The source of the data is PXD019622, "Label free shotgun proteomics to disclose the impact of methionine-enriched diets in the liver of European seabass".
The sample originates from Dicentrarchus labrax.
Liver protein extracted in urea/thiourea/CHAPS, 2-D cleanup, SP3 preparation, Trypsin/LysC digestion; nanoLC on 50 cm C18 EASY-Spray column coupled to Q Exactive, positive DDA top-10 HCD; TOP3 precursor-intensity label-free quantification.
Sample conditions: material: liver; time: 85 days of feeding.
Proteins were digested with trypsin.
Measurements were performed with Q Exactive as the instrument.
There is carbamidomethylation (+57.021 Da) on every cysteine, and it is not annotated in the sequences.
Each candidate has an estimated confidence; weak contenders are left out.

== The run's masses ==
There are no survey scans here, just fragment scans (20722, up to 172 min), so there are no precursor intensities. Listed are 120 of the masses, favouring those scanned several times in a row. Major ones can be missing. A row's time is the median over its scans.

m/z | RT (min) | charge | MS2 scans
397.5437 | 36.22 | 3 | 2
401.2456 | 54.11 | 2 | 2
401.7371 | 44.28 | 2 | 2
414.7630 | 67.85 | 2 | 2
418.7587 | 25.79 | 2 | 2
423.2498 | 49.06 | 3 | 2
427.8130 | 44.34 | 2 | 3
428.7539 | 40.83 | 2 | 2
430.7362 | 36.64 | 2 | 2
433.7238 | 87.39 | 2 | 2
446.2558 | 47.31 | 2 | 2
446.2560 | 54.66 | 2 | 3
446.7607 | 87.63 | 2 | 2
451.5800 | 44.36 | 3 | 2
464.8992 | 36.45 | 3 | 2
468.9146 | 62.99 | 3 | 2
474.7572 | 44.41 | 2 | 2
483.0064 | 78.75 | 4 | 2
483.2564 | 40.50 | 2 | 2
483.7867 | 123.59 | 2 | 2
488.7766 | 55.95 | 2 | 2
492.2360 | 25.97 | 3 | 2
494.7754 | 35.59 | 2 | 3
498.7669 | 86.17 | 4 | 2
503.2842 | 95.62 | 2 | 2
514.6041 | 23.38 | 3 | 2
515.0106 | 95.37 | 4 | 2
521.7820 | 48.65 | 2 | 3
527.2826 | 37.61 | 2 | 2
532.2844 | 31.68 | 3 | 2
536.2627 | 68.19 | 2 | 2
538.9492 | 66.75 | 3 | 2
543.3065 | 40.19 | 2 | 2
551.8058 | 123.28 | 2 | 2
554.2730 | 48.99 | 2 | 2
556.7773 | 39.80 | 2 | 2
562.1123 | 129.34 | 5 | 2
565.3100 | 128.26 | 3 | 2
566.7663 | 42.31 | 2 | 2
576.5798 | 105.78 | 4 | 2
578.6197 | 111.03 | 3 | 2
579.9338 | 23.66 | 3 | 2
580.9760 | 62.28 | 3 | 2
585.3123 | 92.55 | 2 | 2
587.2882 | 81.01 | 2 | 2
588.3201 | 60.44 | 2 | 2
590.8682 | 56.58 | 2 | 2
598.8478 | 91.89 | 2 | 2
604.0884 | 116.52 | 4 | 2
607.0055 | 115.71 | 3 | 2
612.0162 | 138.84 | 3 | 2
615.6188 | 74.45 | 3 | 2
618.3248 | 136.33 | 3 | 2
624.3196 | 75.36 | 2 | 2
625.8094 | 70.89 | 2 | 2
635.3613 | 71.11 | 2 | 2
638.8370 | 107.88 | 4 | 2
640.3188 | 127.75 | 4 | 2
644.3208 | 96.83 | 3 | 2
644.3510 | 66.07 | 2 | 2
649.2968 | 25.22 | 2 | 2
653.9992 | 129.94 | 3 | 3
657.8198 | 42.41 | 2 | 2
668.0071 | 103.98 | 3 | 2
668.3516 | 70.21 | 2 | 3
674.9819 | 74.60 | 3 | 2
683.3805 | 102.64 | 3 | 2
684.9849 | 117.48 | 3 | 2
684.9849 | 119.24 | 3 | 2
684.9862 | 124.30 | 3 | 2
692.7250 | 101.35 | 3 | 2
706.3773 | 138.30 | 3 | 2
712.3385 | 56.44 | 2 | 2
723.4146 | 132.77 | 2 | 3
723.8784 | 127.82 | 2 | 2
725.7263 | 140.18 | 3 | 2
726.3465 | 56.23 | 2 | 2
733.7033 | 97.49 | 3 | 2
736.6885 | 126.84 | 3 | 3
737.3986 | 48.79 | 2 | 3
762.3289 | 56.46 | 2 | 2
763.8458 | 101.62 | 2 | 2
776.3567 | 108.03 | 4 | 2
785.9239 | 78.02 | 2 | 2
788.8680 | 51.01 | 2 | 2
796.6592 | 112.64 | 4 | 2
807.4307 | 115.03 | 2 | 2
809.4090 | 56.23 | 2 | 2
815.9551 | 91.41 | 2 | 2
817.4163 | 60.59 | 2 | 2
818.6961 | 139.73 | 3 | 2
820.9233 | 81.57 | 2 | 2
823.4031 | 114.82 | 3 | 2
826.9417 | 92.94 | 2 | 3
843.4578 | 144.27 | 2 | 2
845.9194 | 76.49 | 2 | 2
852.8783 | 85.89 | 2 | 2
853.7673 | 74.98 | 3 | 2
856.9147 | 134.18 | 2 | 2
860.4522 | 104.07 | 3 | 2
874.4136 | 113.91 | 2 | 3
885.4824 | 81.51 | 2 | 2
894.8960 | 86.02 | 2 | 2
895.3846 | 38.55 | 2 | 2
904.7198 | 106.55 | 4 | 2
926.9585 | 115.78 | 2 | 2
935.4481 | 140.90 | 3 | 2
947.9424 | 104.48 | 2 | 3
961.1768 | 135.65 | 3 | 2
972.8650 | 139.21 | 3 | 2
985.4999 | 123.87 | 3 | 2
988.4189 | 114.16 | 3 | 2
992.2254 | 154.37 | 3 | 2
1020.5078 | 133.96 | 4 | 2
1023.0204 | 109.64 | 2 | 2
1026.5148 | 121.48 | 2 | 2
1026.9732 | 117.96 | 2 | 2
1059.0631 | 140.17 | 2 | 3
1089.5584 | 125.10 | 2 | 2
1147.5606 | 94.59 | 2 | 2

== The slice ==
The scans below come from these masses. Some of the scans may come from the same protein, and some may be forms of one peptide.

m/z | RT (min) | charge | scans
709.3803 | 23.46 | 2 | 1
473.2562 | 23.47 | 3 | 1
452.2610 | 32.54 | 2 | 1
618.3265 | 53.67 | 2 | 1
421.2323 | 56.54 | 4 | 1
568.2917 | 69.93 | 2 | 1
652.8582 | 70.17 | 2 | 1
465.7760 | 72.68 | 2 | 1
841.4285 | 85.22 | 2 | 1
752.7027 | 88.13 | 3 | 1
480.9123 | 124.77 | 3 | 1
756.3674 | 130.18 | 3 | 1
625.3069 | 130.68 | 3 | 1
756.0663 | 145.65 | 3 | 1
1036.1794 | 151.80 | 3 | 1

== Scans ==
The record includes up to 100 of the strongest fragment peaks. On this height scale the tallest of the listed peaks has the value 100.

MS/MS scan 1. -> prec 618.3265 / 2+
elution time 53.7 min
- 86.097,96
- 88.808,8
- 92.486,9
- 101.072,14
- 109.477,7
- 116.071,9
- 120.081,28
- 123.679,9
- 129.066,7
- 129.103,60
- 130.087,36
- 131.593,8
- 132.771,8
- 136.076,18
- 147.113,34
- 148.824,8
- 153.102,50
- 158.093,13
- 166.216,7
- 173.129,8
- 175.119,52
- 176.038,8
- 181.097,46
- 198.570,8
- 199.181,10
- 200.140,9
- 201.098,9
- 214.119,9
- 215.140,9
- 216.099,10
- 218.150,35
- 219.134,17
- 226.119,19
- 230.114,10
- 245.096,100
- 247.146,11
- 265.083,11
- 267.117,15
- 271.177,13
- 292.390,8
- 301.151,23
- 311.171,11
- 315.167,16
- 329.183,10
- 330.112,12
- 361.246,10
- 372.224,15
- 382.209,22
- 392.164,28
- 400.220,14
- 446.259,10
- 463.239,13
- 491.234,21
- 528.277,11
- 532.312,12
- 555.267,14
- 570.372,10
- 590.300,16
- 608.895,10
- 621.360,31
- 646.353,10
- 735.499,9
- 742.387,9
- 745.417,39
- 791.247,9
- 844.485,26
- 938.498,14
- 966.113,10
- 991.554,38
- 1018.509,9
Annotated peaks: F immonium = 120.081 | y1-H2O = 129.103 | y1-NH3 = 130.087 | y1 = 147.113 | b2-CH4SO = 181.097 | y2-H2O = 200.140 | y2 = 218.150 | b2 = 245.096 | y6-NH3++ = 315.167 | b3 = 392.164 | a4 = 463.239 | b4 = 491.234 | y5 = 532.312 | b5 = 590.300 | y6 = 646.353 | y7 = 745.417 | y8 = 844.485 | y9 = 991.554 | b9 = 1018.509
Proposed peptides:
1. PM[+15.9949]FVVNTNVAK, probability 99%
From: Macrophage migration inhibitory factor (mif, E1UJ68)

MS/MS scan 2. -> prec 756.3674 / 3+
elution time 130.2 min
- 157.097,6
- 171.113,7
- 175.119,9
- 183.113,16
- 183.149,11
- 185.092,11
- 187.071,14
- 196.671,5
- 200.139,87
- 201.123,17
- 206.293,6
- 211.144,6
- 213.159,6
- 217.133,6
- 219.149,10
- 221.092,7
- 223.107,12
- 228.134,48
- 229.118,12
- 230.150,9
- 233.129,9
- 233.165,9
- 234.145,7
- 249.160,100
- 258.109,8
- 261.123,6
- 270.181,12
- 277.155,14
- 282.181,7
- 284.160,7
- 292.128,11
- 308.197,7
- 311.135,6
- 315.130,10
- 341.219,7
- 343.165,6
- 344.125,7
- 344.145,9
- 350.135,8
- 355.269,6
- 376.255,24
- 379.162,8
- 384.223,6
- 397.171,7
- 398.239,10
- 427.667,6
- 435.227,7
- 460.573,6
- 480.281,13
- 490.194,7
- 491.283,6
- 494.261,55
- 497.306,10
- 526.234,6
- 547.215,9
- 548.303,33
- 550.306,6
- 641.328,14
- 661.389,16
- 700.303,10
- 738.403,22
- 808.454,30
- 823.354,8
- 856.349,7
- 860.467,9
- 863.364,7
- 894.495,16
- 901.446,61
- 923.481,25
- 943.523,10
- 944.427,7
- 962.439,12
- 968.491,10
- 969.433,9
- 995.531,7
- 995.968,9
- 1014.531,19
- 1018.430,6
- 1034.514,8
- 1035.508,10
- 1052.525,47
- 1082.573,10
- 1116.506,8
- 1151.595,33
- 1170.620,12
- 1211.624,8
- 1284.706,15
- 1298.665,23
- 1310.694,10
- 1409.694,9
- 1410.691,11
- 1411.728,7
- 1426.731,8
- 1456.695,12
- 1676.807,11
Annotated peaks: a2 = 249.160 | b2 = 277.155 | internal GEQ = 315.130 | internal VED = 344.145 | internal YGE = 350.135 | y3 = 376.255 | internal QSY = 379.162 | y4 = 491.283 | internal SYQF = 526.234 | y5 = 548.303 | y11-NH3++ = 641.328 | y6 = 661.389 | y7 = 808.454 | b7-H2O = 823.354 | y8 = 923.481 | b8 = 969.433 | y17++ = 995.968 | y9-H2O = 1034.514 | y9-NH3 = 1035.508 | y9 = 1052.525 | b9 = 1116.506 | y10 = 1151.595 | y11 = 1298.665 | y12-NH3 = 1409.694 | y12-NH3 isotope = 1410.691 | y12 = 1426.731 | y14 = 1676.807
Proposed peptides:
1. LYGEQSYQFVEDFLGDTKK, probability 99%
From: Leukocyte elastase inhibitor (ILEU, E6ZI89)

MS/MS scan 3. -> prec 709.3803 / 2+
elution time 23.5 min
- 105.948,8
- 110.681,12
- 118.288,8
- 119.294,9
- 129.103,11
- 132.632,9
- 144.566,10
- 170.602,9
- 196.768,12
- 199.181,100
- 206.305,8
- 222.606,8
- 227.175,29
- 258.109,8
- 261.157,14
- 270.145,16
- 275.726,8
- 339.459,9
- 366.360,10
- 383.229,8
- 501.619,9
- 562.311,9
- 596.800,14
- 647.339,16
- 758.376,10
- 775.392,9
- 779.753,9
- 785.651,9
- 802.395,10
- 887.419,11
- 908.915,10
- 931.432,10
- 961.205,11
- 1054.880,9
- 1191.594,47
Annotated peaks: y1-H2O = 129.103 | a2 = 199.181 | b2 = 227.175 | internal EQ = 258.109 | y2 = 261.157 | b4-H2O = 383.229 | y5 = 647.339 | y6-NH3 = 758.376 | y6 = 775.392 | y7-NH3 = 887.419 | y10 = 1191.594
Proposed peptides:
1. IISSLEQKEENK, probability 90%
From: 14-3-3 protein epsilon (LOC127364314, A0A8C4E4C8)

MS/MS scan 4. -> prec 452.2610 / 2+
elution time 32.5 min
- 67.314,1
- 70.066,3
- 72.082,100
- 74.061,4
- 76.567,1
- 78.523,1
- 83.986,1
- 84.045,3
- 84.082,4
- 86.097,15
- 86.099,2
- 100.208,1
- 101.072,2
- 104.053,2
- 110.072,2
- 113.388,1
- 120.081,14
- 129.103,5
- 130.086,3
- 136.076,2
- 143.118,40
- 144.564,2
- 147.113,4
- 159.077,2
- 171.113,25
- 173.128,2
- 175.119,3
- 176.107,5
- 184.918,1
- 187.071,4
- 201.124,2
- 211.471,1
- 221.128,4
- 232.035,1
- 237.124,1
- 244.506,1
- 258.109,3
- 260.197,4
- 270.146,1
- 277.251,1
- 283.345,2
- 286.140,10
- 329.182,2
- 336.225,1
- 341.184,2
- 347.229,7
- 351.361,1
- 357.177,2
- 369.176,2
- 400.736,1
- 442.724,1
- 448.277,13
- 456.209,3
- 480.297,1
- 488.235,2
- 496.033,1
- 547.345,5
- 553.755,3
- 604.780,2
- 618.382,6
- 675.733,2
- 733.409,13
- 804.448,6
Annotated peaks: V immonium = 72.082 | T immonium = 74.061 | K-NH3 immonium = 84.082 | L/I immonium = 86.097 | y1-H2O = 129.103 | y1-NH3 = 130.086 | a2 = 143.118 | y1 = 147.113 | internal AD-CO = 159.077 | b2 = 171.113 | internal VT-CO = 173.128 | internal AD = 187.071 | internal VT = 201.124 | internal ADA = 258.109 | y2 = 260.197 | b3 = 286.140 | a4 = 329.182 | y3 = 347.229 | b4 = 357.177 | y4 = 448.277 | y5 = 547.345 | y6 = 618.382 | y7 = 733.409 | y8 = 804.448
Proposed peptides:
1. VADAVTSLK, probability 99%
From: Deoxyribose-phosphate aldolase (A0A8P4KMP5)

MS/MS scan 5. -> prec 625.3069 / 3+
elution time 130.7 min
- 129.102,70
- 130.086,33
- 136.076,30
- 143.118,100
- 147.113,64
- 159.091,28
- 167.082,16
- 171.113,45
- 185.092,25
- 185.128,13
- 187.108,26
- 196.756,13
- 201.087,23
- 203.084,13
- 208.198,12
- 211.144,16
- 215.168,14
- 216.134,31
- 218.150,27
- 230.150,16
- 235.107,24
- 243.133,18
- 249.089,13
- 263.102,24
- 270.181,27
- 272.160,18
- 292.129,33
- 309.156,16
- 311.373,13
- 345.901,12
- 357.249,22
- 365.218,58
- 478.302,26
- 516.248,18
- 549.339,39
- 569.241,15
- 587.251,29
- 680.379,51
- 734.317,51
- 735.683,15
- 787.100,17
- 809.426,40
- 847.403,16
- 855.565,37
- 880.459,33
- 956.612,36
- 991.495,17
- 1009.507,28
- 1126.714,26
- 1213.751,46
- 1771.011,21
Annotated peaks: y1-H2O = 129.102 | y1-NH3 = 130.086 | y1 = 147.113 | y2 = 218.150 | y3 = 365.218 | y4 = 478.302 | y5 = 549.339 | b5-H2O = 587.251 | y6 = 680.379 | b6-H2O = 734.317 | y7 = 809.426 | b7-H2O = 847.403 | y8 = 880.459 | y9-H2O = 991.495 | y9 = 1009.507
Proposed peptides:
1. EMSKEFIEAEMALFAK, probability 99%
From: NAD(P) transhydrogenase, mitochondrial (A0A8C4EZ45)
Probable second peptide in the scan: GLVSGFVSGITGIVTKPIK/3 at m/z 625.04, with b2 = 171.113 | b3 = 270.181 | y3 = 357.249 | y8 = 855.565 | y9 = 956.612 | y11 = 1126.714 | y12 = 1213.751

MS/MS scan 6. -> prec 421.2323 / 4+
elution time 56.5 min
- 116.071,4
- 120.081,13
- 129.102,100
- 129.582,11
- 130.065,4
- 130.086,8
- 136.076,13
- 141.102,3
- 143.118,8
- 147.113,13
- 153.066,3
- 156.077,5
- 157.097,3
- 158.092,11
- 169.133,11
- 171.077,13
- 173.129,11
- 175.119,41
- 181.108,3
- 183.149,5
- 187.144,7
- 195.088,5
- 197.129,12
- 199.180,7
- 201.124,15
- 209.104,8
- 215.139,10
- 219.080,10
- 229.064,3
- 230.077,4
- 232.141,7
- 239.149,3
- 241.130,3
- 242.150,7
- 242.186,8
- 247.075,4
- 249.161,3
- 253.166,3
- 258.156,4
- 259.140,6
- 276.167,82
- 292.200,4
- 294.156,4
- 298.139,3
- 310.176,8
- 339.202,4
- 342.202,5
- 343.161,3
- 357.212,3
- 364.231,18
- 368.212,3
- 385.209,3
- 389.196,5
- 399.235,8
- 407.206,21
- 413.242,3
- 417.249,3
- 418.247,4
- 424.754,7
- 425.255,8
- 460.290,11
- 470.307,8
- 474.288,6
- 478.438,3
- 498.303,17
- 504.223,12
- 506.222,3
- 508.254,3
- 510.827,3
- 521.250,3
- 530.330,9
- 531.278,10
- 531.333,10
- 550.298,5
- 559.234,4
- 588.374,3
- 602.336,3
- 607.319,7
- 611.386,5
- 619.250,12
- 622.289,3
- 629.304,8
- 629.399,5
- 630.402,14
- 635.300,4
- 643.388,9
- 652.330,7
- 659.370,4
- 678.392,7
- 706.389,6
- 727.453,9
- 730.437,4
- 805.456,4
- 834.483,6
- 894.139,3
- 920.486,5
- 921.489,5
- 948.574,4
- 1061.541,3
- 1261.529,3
Annotated peaks: y2-H2O++ = 129.582 | y1-NH3 = 158.092 | y1 = 175.119 | b2 = 242.186 | y2-H2O = 258.156 | y2-NH3 = 259.140 | y2 = 276.167 | internal HGV = 294.156 | b3-H2O = 339.202 | internal DLL = 342.202 | b3 = 357.212 | y3-H2O = 389.196 | y3 = 407.206 | internal DLLA = 413.242 | b8++ = 424.754 | b9++ = 474.288 | y4-NH3 = 504.223 | y4 = 521.250 | y5-NH3 = 619.250
Proposed peptides:
1. IKDLLAHGVVDNMTR, probability 99%
From: Leukocyte elastase inhibitor (ILEU, E6ZI89)

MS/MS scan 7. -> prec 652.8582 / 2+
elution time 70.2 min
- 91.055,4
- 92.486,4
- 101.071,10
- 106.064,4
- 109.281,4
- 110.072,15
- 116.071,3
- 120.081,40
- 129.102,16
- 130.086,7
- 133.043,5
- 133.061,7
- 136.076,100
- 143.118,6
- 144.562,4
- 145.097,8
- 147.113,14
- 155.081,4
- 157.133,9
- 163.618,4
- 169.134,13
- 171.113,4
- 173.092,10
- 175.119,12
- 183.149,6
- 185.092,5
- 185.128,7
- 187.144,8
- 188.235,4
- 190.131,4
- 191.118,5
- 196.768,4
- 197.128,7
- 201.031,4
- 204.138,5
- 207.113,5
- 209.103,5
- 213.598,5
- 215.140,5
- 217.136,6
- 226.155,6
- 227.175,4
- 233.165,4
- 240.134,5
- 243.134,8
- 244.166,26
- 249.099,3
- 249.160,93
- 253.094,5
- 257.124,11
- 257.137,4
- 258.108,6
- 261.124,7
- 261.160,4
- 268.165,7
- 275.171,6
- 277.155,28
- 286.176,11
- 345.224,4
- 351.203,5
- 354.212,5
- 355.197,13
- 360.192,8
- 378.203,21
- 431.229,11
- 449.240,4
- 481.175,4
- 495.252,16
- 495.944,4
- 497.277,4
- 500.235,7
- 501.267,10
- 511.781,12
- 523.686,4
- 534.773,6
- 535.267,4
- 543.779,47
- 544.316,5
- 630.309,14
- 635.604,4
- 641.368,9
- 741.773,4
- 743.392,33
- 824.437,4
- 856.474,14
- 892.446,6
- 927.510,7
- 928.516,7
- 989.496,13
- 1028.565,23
Annotated peaks: Q immonium = 101.071 | y1-H2O = 129.102 | y1-NH3 = 130.086 | Y immonium = 136.076 | internal TA-CO = 145.097 | y1 = 147.113 | internal TA-H2O = 155.081 | internal AI-CO = 157.133 | internal TA = 173.092 | internal AI = 185.128 | internal IT-CO = 187.144 | internal IT-H2O = 197.128 | internal IT = 215.140 | y2-H2O = 226.155 | internal II = 227.175 | internal IE = 243.134 | y2 = 244.166 | a2 = 249.160 | internal EQ = 258.108 | internal ITA-H2O = 268.165 | b2 = 277.155 | internal ITA = 286.176 | y3-H2O = 354.212 | y3-NH3 = 355.197 | b3-H2O = 360.192 | b3 = 378.203 | b4-H2O = 431.229 | b4 = 449.240 | internal IEEQ = 500.235 | y4 = 501.267 | b5-H2O = 544.316 | y5 = 630.309 | y6 = 743.392 | y7 = 856.474 | y8 = 927.510 | y8 isotope = 928.516 | y9 = 1028.565
Proposed peptides:
1. YITAIIEEQPK, probability 99%
From: Protein farnesyltransferase/geranylgeranyltransferase type-1 subunit alpha (fnta, A0A8C4GJV0)

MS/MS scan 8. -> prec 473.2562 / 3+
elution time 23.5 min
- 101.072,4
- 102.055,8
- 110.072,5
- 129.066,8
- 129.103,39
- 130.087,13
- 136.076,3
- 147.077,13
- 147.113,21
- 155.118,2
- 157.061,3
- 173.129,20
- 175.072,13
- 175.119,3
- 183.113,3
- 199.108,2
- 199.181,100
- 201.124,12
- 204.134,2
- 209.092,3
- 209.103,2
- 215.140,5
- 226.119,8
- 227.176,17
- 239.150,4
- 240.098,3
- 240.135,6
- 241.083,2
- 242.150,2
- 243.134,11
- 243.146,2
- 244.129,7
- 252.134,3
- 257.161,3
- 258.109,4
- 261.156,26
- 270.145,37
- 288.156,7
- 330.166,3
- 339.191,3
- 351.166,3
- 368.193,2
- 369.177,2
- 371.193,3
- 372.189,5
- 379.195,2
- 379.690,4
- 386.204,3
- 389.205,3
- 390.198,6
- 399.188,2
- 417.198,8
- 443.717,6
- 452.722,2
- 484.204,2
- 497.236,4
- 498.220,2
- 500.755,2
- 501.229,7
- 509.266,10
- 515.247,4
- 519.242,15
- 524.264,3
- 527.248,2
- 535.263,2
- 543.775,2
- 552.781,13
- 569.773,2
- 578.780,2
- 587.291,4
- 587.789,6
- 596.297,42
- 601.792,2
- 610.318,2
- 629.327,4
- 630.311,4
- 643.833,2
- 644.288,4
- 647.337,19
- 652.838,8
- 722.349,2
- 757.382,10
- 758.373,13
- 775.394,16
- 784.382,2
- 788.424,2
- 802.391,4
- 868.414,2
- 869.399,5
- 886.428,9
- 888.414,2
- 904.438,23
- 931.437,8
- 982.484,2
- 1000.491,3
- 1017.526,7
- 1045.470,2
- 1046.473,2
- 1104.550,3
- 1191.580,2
Same neutral mass as scan 3, at another charge and at about the same time. The peaks in common include scan 3's b2, y2, y5, y6 and y10.
Annotated peaks: Q immonium = 101.072 | E immonium = 102.055 | y1-H2O = 129.103 | y1-NH3 = 130.087 | internal SS-CO = 147.077 | y1 = 147.113 | internal SS-H2O = 157.061 | internal IS-CO = 173.129 | internal SS = 175.072 | internal IS-H2O = 183.113 | a2 = 199.181 | internal IS = 201.124 | internal LE-CO = 215.140 | b2 = 227.176 | internal EQ-H2O = 240.098 | internal LE = 243.134 | y2-H2O = 243.146 | y2-NH3 = 244.129 | internal QK = 257.161 | internal EQ = 258.109 | y2 = 261.156 | internal ISS-H2O = 270.145 | internal ISS = 288.156 | internal SLE = 330.166 | internal EQK-H2O = 368.193 | internal LEQ = 371.193 | y3-H2O = 372.189 | y6-H2O++ = 379.195 | y6-NH3++ = 379.690 | internal EQK = 386.204 | y3 = 390.198 | internal SSLE = 417.198 | y7-H2O++ = 443.717 | y7++ = 452.722 | y8-NH3++ = 500.755 | y4-H2O = 501.229 | y8++ = 509.266 | internal EQKE = 515.247 | y4 = 519.242 | y9-H2O++ = 543.775 | y9++ = 552.781 | y10-H2O++ = 587.291 | y10-NH3++ = 587.789 | y10++ = 596.297 | y5-H2O = 629.327 | y5-NH3 = 630.311 | y11-H2O++ = 643.833 | y5 = 647.337 | y11++ = 652.838 | y6-H2O = 757.382 | y6-NH3 = 758.373 | y6 = 775.394 | y7-H2O = 886.428 | y7 = 904.438 | y8-NH3 = 1000.491 | y8 = 1017.526 | y9 = 1104.550 | y10 = 1191.580
Proposed peptides:
1. IISSLEQKEENK, probability 99%
From: 14-3-3 protein epsilon (LOC127364314, A0A8C4E4C8)

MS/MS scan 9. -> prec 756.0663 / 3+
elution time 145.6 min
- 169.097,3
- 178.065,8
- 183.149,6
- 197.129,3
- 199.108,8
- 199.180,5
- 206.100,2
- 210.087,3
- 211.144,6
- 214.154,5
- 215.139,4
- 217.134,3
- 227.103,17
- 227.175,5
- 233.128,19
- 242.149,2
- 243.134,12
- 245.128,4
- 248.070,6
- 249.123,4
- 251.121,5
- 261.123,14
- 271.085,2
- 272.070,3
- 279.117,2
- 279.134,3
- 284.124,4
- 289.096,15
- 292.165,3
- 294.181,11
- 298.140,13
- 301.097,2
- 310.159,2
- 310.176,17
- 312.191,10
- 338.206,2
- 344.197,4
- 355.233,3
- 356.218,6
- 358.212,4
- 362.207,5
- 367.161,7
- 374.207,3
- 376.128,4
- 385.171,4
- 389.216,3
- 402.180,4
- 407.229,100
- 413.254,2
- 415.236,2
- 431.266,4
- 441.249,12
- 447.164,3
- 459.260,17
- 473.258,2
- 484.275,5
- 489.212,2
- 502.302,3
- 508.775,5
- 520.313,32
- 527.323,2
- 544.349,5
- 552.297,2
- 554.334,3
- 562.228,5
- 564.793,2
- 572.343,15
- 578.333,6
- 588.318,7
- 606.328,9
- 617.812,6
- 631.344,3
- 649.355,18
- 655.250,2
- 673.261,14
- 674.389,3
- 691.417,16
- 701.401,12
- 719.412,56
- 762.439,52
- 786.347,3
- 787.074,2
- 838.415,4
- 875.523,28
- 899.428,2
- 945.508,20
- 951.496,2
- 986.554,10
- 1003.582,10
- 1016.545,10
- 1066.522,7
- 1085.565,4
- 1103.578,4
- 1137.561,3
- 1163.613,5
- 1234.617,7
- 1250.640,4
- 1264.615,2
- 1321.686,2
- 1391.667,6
Annotated peaks: internal PL-CO = 183.149 | internal LT-H2O = 197.129 | internal PE-CO = 199.108 | internal IL-CO = 199.180 | internal PL = 211.144 | internal QI-CO = 214.154 | internal LT = 215.139 | a2 = 217.134 | internal PE = 227.103 | internal IL = 227.175 | internal PY-CO = 233.128 | internal QI = 242.149 | internal LE = 243.134 | b2 = 245.128 | internal SC = 248.070 | internal TF = 249.123 | internal PY = 261.123 | internal CQ = 289.096 | y2-H2O = 292.165 | internal PLT-H2O = 294.181 | internal PEA = 298.140 | y2 = 310.176 | internal PLT = 312.191 | internal ILE-H2O = 338.206 | internal LTF-H2O = 344.197 | internal QIL = 355.233 | internal ILE = 356.218 | b3 = 358.212 | internal LTF = 362.207 | internal LPY = 374.207 | internal SCQ = 376.128 | internal PEAS = 385.171 | y3-H2O = 389.216 | internal CQI = 402.180 | y3 = 407.229 | a4 = 431.266 | b4-H2O = 441.249 | internal ASCQ = 447.164 | b4 = 459.260 | internal QILE = 484.275 | internal SCQI = 489.212 | y4-H2O = 502.302 | y4 = 520.313 | internal PLTFI = 572.343 | a5 = 578.333 | b5-H2O = 588.318 | b5 = 606.328 | y5-H2O = 631.344 | y5 = 649.355 | internal PEASCQ = 673.261 | a6 = 691.417 | b6-H2O = 701.401 | b6 = 719.412 | y6 = 762.439 | y7 = 875.523 | b8 = 945.508 | y8-NH3 = 986.554 | y8 = 1003.582 | b9 = 1016.545 | b10-H2O = 1085.565 | b10 = 1103.578 | y9 = 1163.613 | y10 = 1250.640 | y11 = 1321.686 | b12 = 1391.667
Proposed peptides:
1. FPLTFIPEASCQILELPYK, probability 98%
From: Leukocyte elastase inhibitor (ILEU, E6ZI89)

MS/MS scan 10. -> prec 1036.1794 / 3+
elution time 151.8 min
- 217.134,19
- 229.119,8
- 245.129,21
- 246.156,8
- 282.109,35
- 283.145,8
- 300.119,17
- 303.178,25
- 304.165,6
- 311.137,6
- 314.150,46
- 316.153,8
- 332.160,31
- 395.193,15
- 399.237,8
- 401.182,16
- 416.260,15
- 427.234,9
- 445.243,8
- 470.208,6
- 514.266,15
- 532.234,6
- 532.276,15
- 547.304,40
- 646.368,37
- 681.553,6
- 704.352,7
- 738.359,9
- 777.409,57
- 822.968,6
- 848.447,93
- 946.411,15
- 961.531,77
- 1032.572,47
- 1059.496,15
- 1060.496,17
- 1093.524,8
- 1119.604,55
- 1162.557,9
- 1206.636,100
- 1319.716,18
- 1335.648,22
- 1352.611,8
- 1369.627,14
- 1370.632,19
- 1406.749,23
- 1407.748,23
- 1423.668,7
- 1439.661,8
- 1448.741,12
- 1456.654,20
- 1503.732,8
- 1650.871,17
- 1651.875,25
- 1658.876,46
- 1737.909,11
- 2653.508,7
Annotated peaks: internal PF-CO = 217.134 | internal PF = 245.129 | y2 = 246.156 | internal FY-CO = 283.145 | y3 = 303.178 | internal FY = 311.137 | internal SPF-H2O = 314.150 | b3 = 316.153 | internal SPF = 332.160 | y4-NH3 = 399.237 | y4 = 416.260 | internal PFSI = 445.243 | internal PFSIS = 532.276 | y5 = 547.304 | y6 = 646.368 | y7 = 777.409 | y8 = 848.447 | b9 = 946.411 | y9 = 961.531 | y10 = 1032.572 | b10 = 1059.496 | b10 isotope = 1060.496 | y11 = 1119.604 | y12 = 1206.636 | y13 = 1319.716 | b12-NH3 = 1352.611 | b12 = 1369.627 | b12 isotope = 1370.632 | y14 = 1406.749 | y14 isotope = 1407.748 | b13 = 1456.654 | y16 = 1650.871 | y16 isotope = 1651.875 | y17 = 1737.909
Proposed peptides:
1. LSDDDKTGNIFYSPFSISSALAMVMLGAR, probability 99%
From: Leukocyte elastase inhibitor (ILEU, E6ZI89)
Probable second peptide in the scan: DPSLPLLELQDIMTSVSGR/2 at m/z 1036.04, with b3 = 300.119 | y10 = 1093.524 | y12 = 1335.648 | y13 = 1448.741 | y15 = 1658.876

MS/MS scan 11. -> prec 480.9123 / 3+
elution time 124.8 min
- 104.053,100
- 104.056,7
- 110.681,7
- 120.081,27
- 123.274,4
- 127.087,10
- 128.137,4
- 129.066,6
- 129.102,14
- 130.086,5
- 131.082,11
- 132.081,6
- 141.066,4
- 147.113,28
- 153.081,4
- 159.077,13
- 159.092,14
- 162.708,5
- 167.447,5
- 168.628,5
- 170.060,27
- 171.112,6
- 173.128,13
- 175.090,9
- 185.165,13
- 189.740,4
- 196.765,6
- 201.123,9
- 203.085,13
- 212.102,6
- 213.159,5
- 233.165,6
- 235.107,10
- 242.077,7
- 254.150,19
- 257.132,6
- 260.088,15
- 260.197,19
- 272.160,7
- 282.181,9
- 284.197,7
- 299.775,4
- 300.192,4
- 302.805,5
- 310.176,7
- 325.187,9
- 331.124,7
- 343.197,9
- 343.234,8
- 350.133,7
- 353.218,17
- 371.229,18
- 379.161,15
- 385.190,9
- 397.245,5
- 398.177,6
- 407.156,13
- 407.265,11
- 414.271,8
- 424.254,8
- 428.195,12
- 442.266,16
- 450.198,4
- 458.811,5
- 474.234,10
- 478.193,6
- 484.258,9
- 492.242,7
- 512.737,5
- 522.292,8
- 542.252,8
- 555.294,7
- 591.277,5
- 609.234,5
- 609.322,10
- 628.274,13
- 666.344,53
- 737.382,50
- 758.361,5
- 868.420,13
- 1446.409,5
Annotated peaks: M immonium = 104.053 | F immonium = 120.081 | internal AG = 129.066 | y1-H2O = 129.102 | y1-NH3 = 130.086 | a2 = 131.082 | b2-H2O = 141.066 | y1 = 147.113 | b2 = 159.077 | internal VA = 171.112 | internal SL-CO = 173.128 | internal AM-CO = 175.090 | internal LV-CO = 185.165 | internal SL = 201.123 | internal AM = 203.085 | internal LV = 213.159 | internal GSD-H2O = 242.077 | b3-H2O = 254.150 | internal GSD = 260.088 | y2 = 260.197 | b3 = 272.160 | internal SLV-H2O = 282.181 | internal LVA = 284.197 | internal SLV = 300.192 | internal AGSD = 331.124 | a4 = 343.234 | internal SDF = 350.133 | b4-H2O = 353.218 | b4 = 371.229 | internal GSDF = 407.156 | y3 = 407.265 | a5 = 414.271 | b5-H2O = 424.254 | b5 = 442.266 | y4 = 522.292 | b6-H2O = 555.294 | y5 = 609.322 | y6 = 666.344 | y7 = 737.382 | y8 = 868.420
Proposed peptides:
1. ASLVAMMAGSDFIK, probability 99%
From: Deoxyribose-phosphate aldolase (A0A8P4KMP5)

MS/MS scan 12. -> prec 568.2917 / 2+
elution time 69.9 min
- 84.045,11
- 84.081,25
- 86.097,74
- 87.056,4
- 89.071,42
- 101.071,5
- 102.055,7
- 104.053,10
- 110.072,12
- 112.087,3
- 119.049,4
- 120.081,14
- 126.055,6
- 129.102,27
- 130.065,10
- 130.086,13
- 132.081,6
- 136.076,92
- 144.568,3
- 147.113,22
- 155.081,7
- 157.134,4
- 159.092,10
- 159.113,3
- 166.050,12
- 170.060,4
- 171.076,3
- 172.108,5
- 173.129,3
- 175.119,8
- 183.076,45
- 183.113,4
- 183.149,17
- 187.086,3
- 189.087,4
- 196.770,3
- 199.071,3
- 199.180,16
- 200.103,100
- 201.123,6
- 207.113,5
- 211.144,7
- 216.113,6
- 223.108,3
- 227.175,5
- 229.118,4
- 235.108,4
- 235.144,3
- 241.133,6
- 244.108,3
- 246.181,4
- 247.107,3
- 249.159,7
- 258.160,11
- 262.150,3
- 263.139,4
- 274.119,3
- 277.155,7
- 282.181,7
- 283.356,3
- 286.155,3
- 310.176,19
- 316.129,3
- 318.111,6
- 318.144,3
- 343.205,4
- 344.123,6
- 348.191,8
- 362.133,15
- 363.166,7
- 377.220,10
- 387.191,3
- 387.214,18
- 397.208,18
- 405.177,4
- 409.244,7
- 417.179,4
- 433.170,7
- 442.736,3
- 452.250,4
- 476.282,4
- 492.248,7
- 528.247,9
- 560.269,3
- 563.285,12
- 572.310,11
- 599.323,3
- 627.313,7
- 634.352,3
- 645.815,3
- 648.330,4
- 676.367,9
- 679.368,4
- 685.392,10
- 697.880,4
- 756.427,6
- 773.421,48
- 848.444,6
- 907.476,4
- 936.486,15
Annotated peaks: Q-NH3 immonium = 84.045 | K-NH3 immonium = 84.081 | L/I immonium = 86.097 | Q immonium = 101.071 | M immonium = 104.053 | y1-H2O = 129.102 | y1-NH3 = 130.086 | Y immonium = 136.076 | y1 = 147.113 | a2 = 172.108 | b2-NH3 = 183.076 | internal PI-CO = 183.149 | b2 = 200.103 | internal PI = 211.144 | y2 = 246.181 | internal PIA = 282.181 | internal ADM = 318.111 | b3 = 363.166 | y3 = 377.220 | y7++ = 387.214 | internal PIAD = 397.208 | internal ADMV = 417.179 | y4 = 492.248 | internal PIADM = 528.247 | y5 = 563.285 | b6-NH3 = 627.313 | y6 = 676.367 | y7 = 773.421 | y8 = 936.486
Proposed peptides:
1. AQYPIADMVK, probability 90%
From: NAD(P) transhydrogenase, mitochondrial (A0A8C4EZ45)

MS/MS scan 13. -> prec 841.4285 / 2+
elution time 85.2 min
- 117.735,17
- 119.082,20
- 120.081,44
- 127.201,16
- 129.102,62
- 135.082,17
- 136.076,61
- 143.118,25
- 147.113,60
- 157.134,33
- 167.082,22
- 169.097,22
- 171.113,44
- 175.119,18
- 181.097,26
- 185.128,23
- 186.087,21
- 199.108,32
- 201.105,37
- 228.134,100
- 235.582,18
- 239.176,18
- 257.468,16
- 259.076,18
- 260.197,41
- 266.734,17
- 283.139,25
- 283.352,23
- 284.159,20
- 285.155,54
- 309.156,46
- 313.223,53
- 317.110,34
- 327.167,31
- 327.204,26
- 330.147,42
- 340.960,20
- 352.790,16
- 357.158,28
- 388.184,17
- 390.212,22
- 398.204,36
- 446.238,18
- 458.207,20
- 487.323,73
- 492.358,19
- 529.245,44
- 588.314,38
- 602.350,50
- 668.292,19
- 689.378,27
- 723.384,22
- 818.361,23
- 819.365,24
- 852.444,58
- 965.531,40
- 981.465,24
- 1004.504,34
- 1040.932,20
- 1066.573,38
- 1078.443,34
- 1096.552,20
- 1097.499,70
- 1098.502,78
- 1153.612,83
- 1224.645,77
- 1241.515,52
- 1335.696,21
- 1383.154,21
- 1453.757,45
Annotated peaks: y1-H2O = 129.102 | Y immonium = 136.076 | y1 = 147.113 | a2 = 201.105 | y2 = 260.197 | internal PTQ-H2O = 309.156 | internal SN[+0.9840]N = 317.110 | internal PTQ = 327.167 | b3 = 330.147 | internal TQAS = 388.184 | internal PTQA = 398.204 | b4 = 458.207 | y4 = 487.323 | b5 = 529.245 | y5 = 602.350 | y6 = 689.378 | y7 = 852.444 | y8 = 965.531 | y9 = 1066.573 | y10 = 1153.612 | y11 = 1224.645 | y13 = 1453.757
Proposed peptides:
1. MPTQASTLYSN[+0.9840]NILK, probability 95%
From: NAD(P) transhydrogenase, mitochondrial (A0A8C4EZ45)

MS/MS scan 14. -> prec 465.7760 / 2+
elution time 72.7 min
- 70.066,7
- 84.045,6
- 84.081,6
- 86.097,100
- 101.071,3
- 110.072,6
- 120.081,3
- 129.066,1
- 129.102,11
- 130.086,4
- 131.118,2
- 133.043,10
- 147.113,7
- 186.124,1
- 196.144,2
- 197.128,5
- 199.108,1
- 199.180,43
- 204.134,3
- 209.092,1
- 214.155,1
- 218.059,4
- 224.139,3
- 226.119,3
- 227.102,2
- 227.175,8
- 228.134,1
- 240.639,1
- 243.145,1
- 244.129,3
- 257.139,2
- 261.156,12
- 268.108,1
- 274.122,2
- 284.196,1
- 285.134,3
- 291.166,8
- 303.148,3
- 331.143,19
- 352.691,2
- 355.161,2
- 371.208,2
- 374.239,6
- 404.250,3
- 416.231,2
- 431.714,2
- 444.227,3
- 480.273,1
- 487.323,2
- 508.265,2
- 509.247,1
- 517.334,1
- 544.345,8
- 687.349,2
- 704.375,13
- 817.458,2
Annotated peaks: K-NH3 immonium = 84.081 | L/I immonium = 86.097 | y1-H2O = 129.102 | y1-NH3 = 130.086 | C(cam) immonium = 133.043 | y1 = 147.113 | a2 = 199.180 | internal CG = 218.059 | b2 = 227.175 | internal LN = 228.134 | y2-H2O = 243.145 | y2-NH3 = 244.129 | y2 = 261.156 | internal LC = 274.122 | internal GLL = 284.196 | internal LCG = 331.143 | y6++ = 352.691 | y3 = 374.239 | a4 = 416.231 | b4 = 444.227 | y4 = 487.323 | y5 = 544.345 | y6-NH3 = 687.349 | y6 = 704.375 | y7 = 817.458
Proposed peptides:
1. LLCGLLNK, probability 99%
From: Macrophage migration inhibitory factor (mif, E1UJ68)

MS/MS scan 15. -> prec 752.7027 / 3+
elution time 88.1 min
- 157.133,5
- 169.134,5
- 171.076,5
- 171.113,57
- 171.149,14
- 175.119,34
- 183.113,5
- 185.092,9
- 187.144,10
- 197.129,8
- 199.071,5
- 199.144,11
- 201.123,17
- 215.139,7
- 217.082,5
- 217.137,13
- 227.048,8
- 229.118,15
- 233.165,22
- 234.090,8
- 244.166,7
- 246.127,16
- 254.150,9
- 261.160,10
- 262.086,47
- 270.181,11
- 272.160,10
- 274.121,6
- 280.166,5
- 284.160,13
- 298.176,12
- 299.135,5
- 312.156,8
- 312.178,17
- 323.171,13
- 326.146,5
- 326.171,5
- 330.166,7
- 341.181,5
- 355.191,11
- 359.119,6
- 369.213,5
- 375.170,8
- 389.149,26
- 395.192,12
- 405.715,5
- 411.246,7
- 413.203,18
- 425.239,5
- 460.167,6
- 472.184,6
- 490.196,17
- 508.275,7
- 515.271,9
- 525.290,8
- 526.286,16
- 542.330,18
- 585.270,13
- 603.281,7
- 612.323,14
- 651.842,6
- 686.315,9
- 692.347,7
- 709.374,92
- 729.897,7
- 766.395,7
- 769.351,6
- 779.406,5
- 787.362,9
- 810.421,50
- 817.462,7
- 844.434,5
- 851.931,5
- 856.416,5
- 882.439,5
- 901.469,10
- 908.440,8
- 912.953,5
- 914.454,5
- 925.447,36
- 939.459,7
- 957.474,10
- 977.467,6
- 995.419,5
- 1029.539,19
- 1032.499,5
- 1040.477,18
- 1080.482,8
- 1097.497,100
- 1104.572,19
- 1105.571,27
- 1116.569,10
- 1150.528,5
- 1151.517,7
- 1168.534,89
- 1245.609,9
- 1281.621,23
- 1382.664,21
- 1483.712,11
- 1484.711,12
Annotated peaks: b2 = 171.113 | y1 = 175.119 | internal VT-H2O = 183.113 | internal PS = 185.092 | internal LT-CO = 187.144 | internal LT-H2O = 197.129 | internal DT-H2O = 199.071 | internal VT = 201.123 | internal LT = 215.139 | internal DT = 217.082 | internal ID = 229.118 | internal TC-CO = 234.090 | a3 = 244.166 | internal CI-CO = 246.127 | b3-H2O = 254.150 | internal TC = 262.086 | b3 = 272.160 | internal CI = 274.121 | internal PSN = 299.135 | internal DLT-H2O = 312.156 | y2 = 312.178 | internal DLT = 330.166 | y6++ = 355.191 | internal AGDD = 359.119 | internal TCI = 375.170 | internal CID = 389.149 | y7++ = 405.715 | y3 = 411.246 | internal TCID = 490.196 | y4 = 525.290 | y5 = 612.323 | y6-NH3 = 692.347 | y6 = 709.374 | y7 = 810.421 | y16++ = 856.416 | y17++ = 912.953 | y8 = 925.447 | b9-H2O = 957.474 | y9 = 1040.477 | y10 = 1097.497 | y11-H2O = 1150.528 | y11-NH3 = 1151.517 | y11 = 1168.534 | y12 = 1281.621 | y13 = 1382.664 | y14 = 1483.712 | y14 isotope = 1484.711
Proposed peptides:
1. AVTCIDLTTLAGDDTPSNVHR, probability 99%
From: Deoxyribose-phosphate aldolase (A0A8P4KMP5)

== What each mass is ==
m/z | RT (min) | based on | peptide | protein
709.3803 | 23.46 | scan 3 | IISSLEQKEENK | 14-3-3 protein epsilon (A0A8C4E4C8)
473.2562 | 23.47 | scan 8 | IISSLEQKEENK | 14-3-3 protein epsilon (A0A8C4E4C8)
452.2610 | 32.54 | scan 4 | VADAVTSLK | Deoxyribose-phosphate aldolase (A0A8P4KMP5)
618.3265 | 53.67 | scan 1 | PM[+15.9949]FVVNTNVAK | mif
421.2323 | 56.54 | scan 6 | IKDLLAHGVVDNMTR | ILEU
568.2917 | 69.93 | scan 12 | AQYPIADMVK | NAD(P) transhydrogenase, mitochondrial (A0A8C4EZ45)
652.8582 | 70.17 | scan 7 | YITAIIEEQPK | fnta
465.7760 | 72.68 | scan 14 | LLCGLLNK | mif
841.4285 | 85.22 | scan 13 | MPTQASTLYSN[+0.9840]NILK | NAD(P) transhydrogenase, mitochondrial (A0A8C4EZ45)
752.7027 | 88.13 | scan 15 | AVTCIDLTTLAGDDTPSNVHR | Deoxyribose-phosphate aldolase (A0A8P4KMP5)
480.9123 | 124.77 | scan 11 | ASLVAMMAGSDFIK | Deoxyribose-phosphate aldolase (A0A8P4KMP5)
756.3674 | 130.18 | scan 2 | LYGEQSYQFVEDFLGDTKK | ILEU
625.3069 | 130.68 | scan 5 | EMSKEFIEAEMALFAK | NAD(P) transhydrogenase, mitochondrial (A0A8C4EZ45)
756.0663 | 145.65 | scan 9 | FPLTFIPEASCQILELPYK | ILEU
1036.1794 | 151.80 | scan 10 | LSDDDKTGNIFYSPFSISSALAMVMLGAR | ILEU

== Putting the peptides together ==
- Scans 1 and 14: 2 peptides of Macrophage migration inhibitory factor (mif, E1UJ68). These scans cover residues 2-12 and 79-86 of its 115 residues.
- Scans 2, 6, 9 and 10: 4 peptides of Leukocyte elastase inhibitor (ILEU, E6ZI89). These scans cover residues 22-50, 96-114, 148-162 and 208-226 of its 384 residues.
- Scans 4, 11 and 15: 3 peptides of Deoxyribose-phosphate aldolase (A0A8P4KMP5). These scans cover residues 69-89, 125-133 and 224-237 of its 337 residues.
- Scans 5, 12 and 13: 3 peptides of NAD(P) transhydrogenase, mitochondrial (A0A8C4EZ45). These scans cover residues 292-307, 381-395 and 940-949 of its 1085 residues.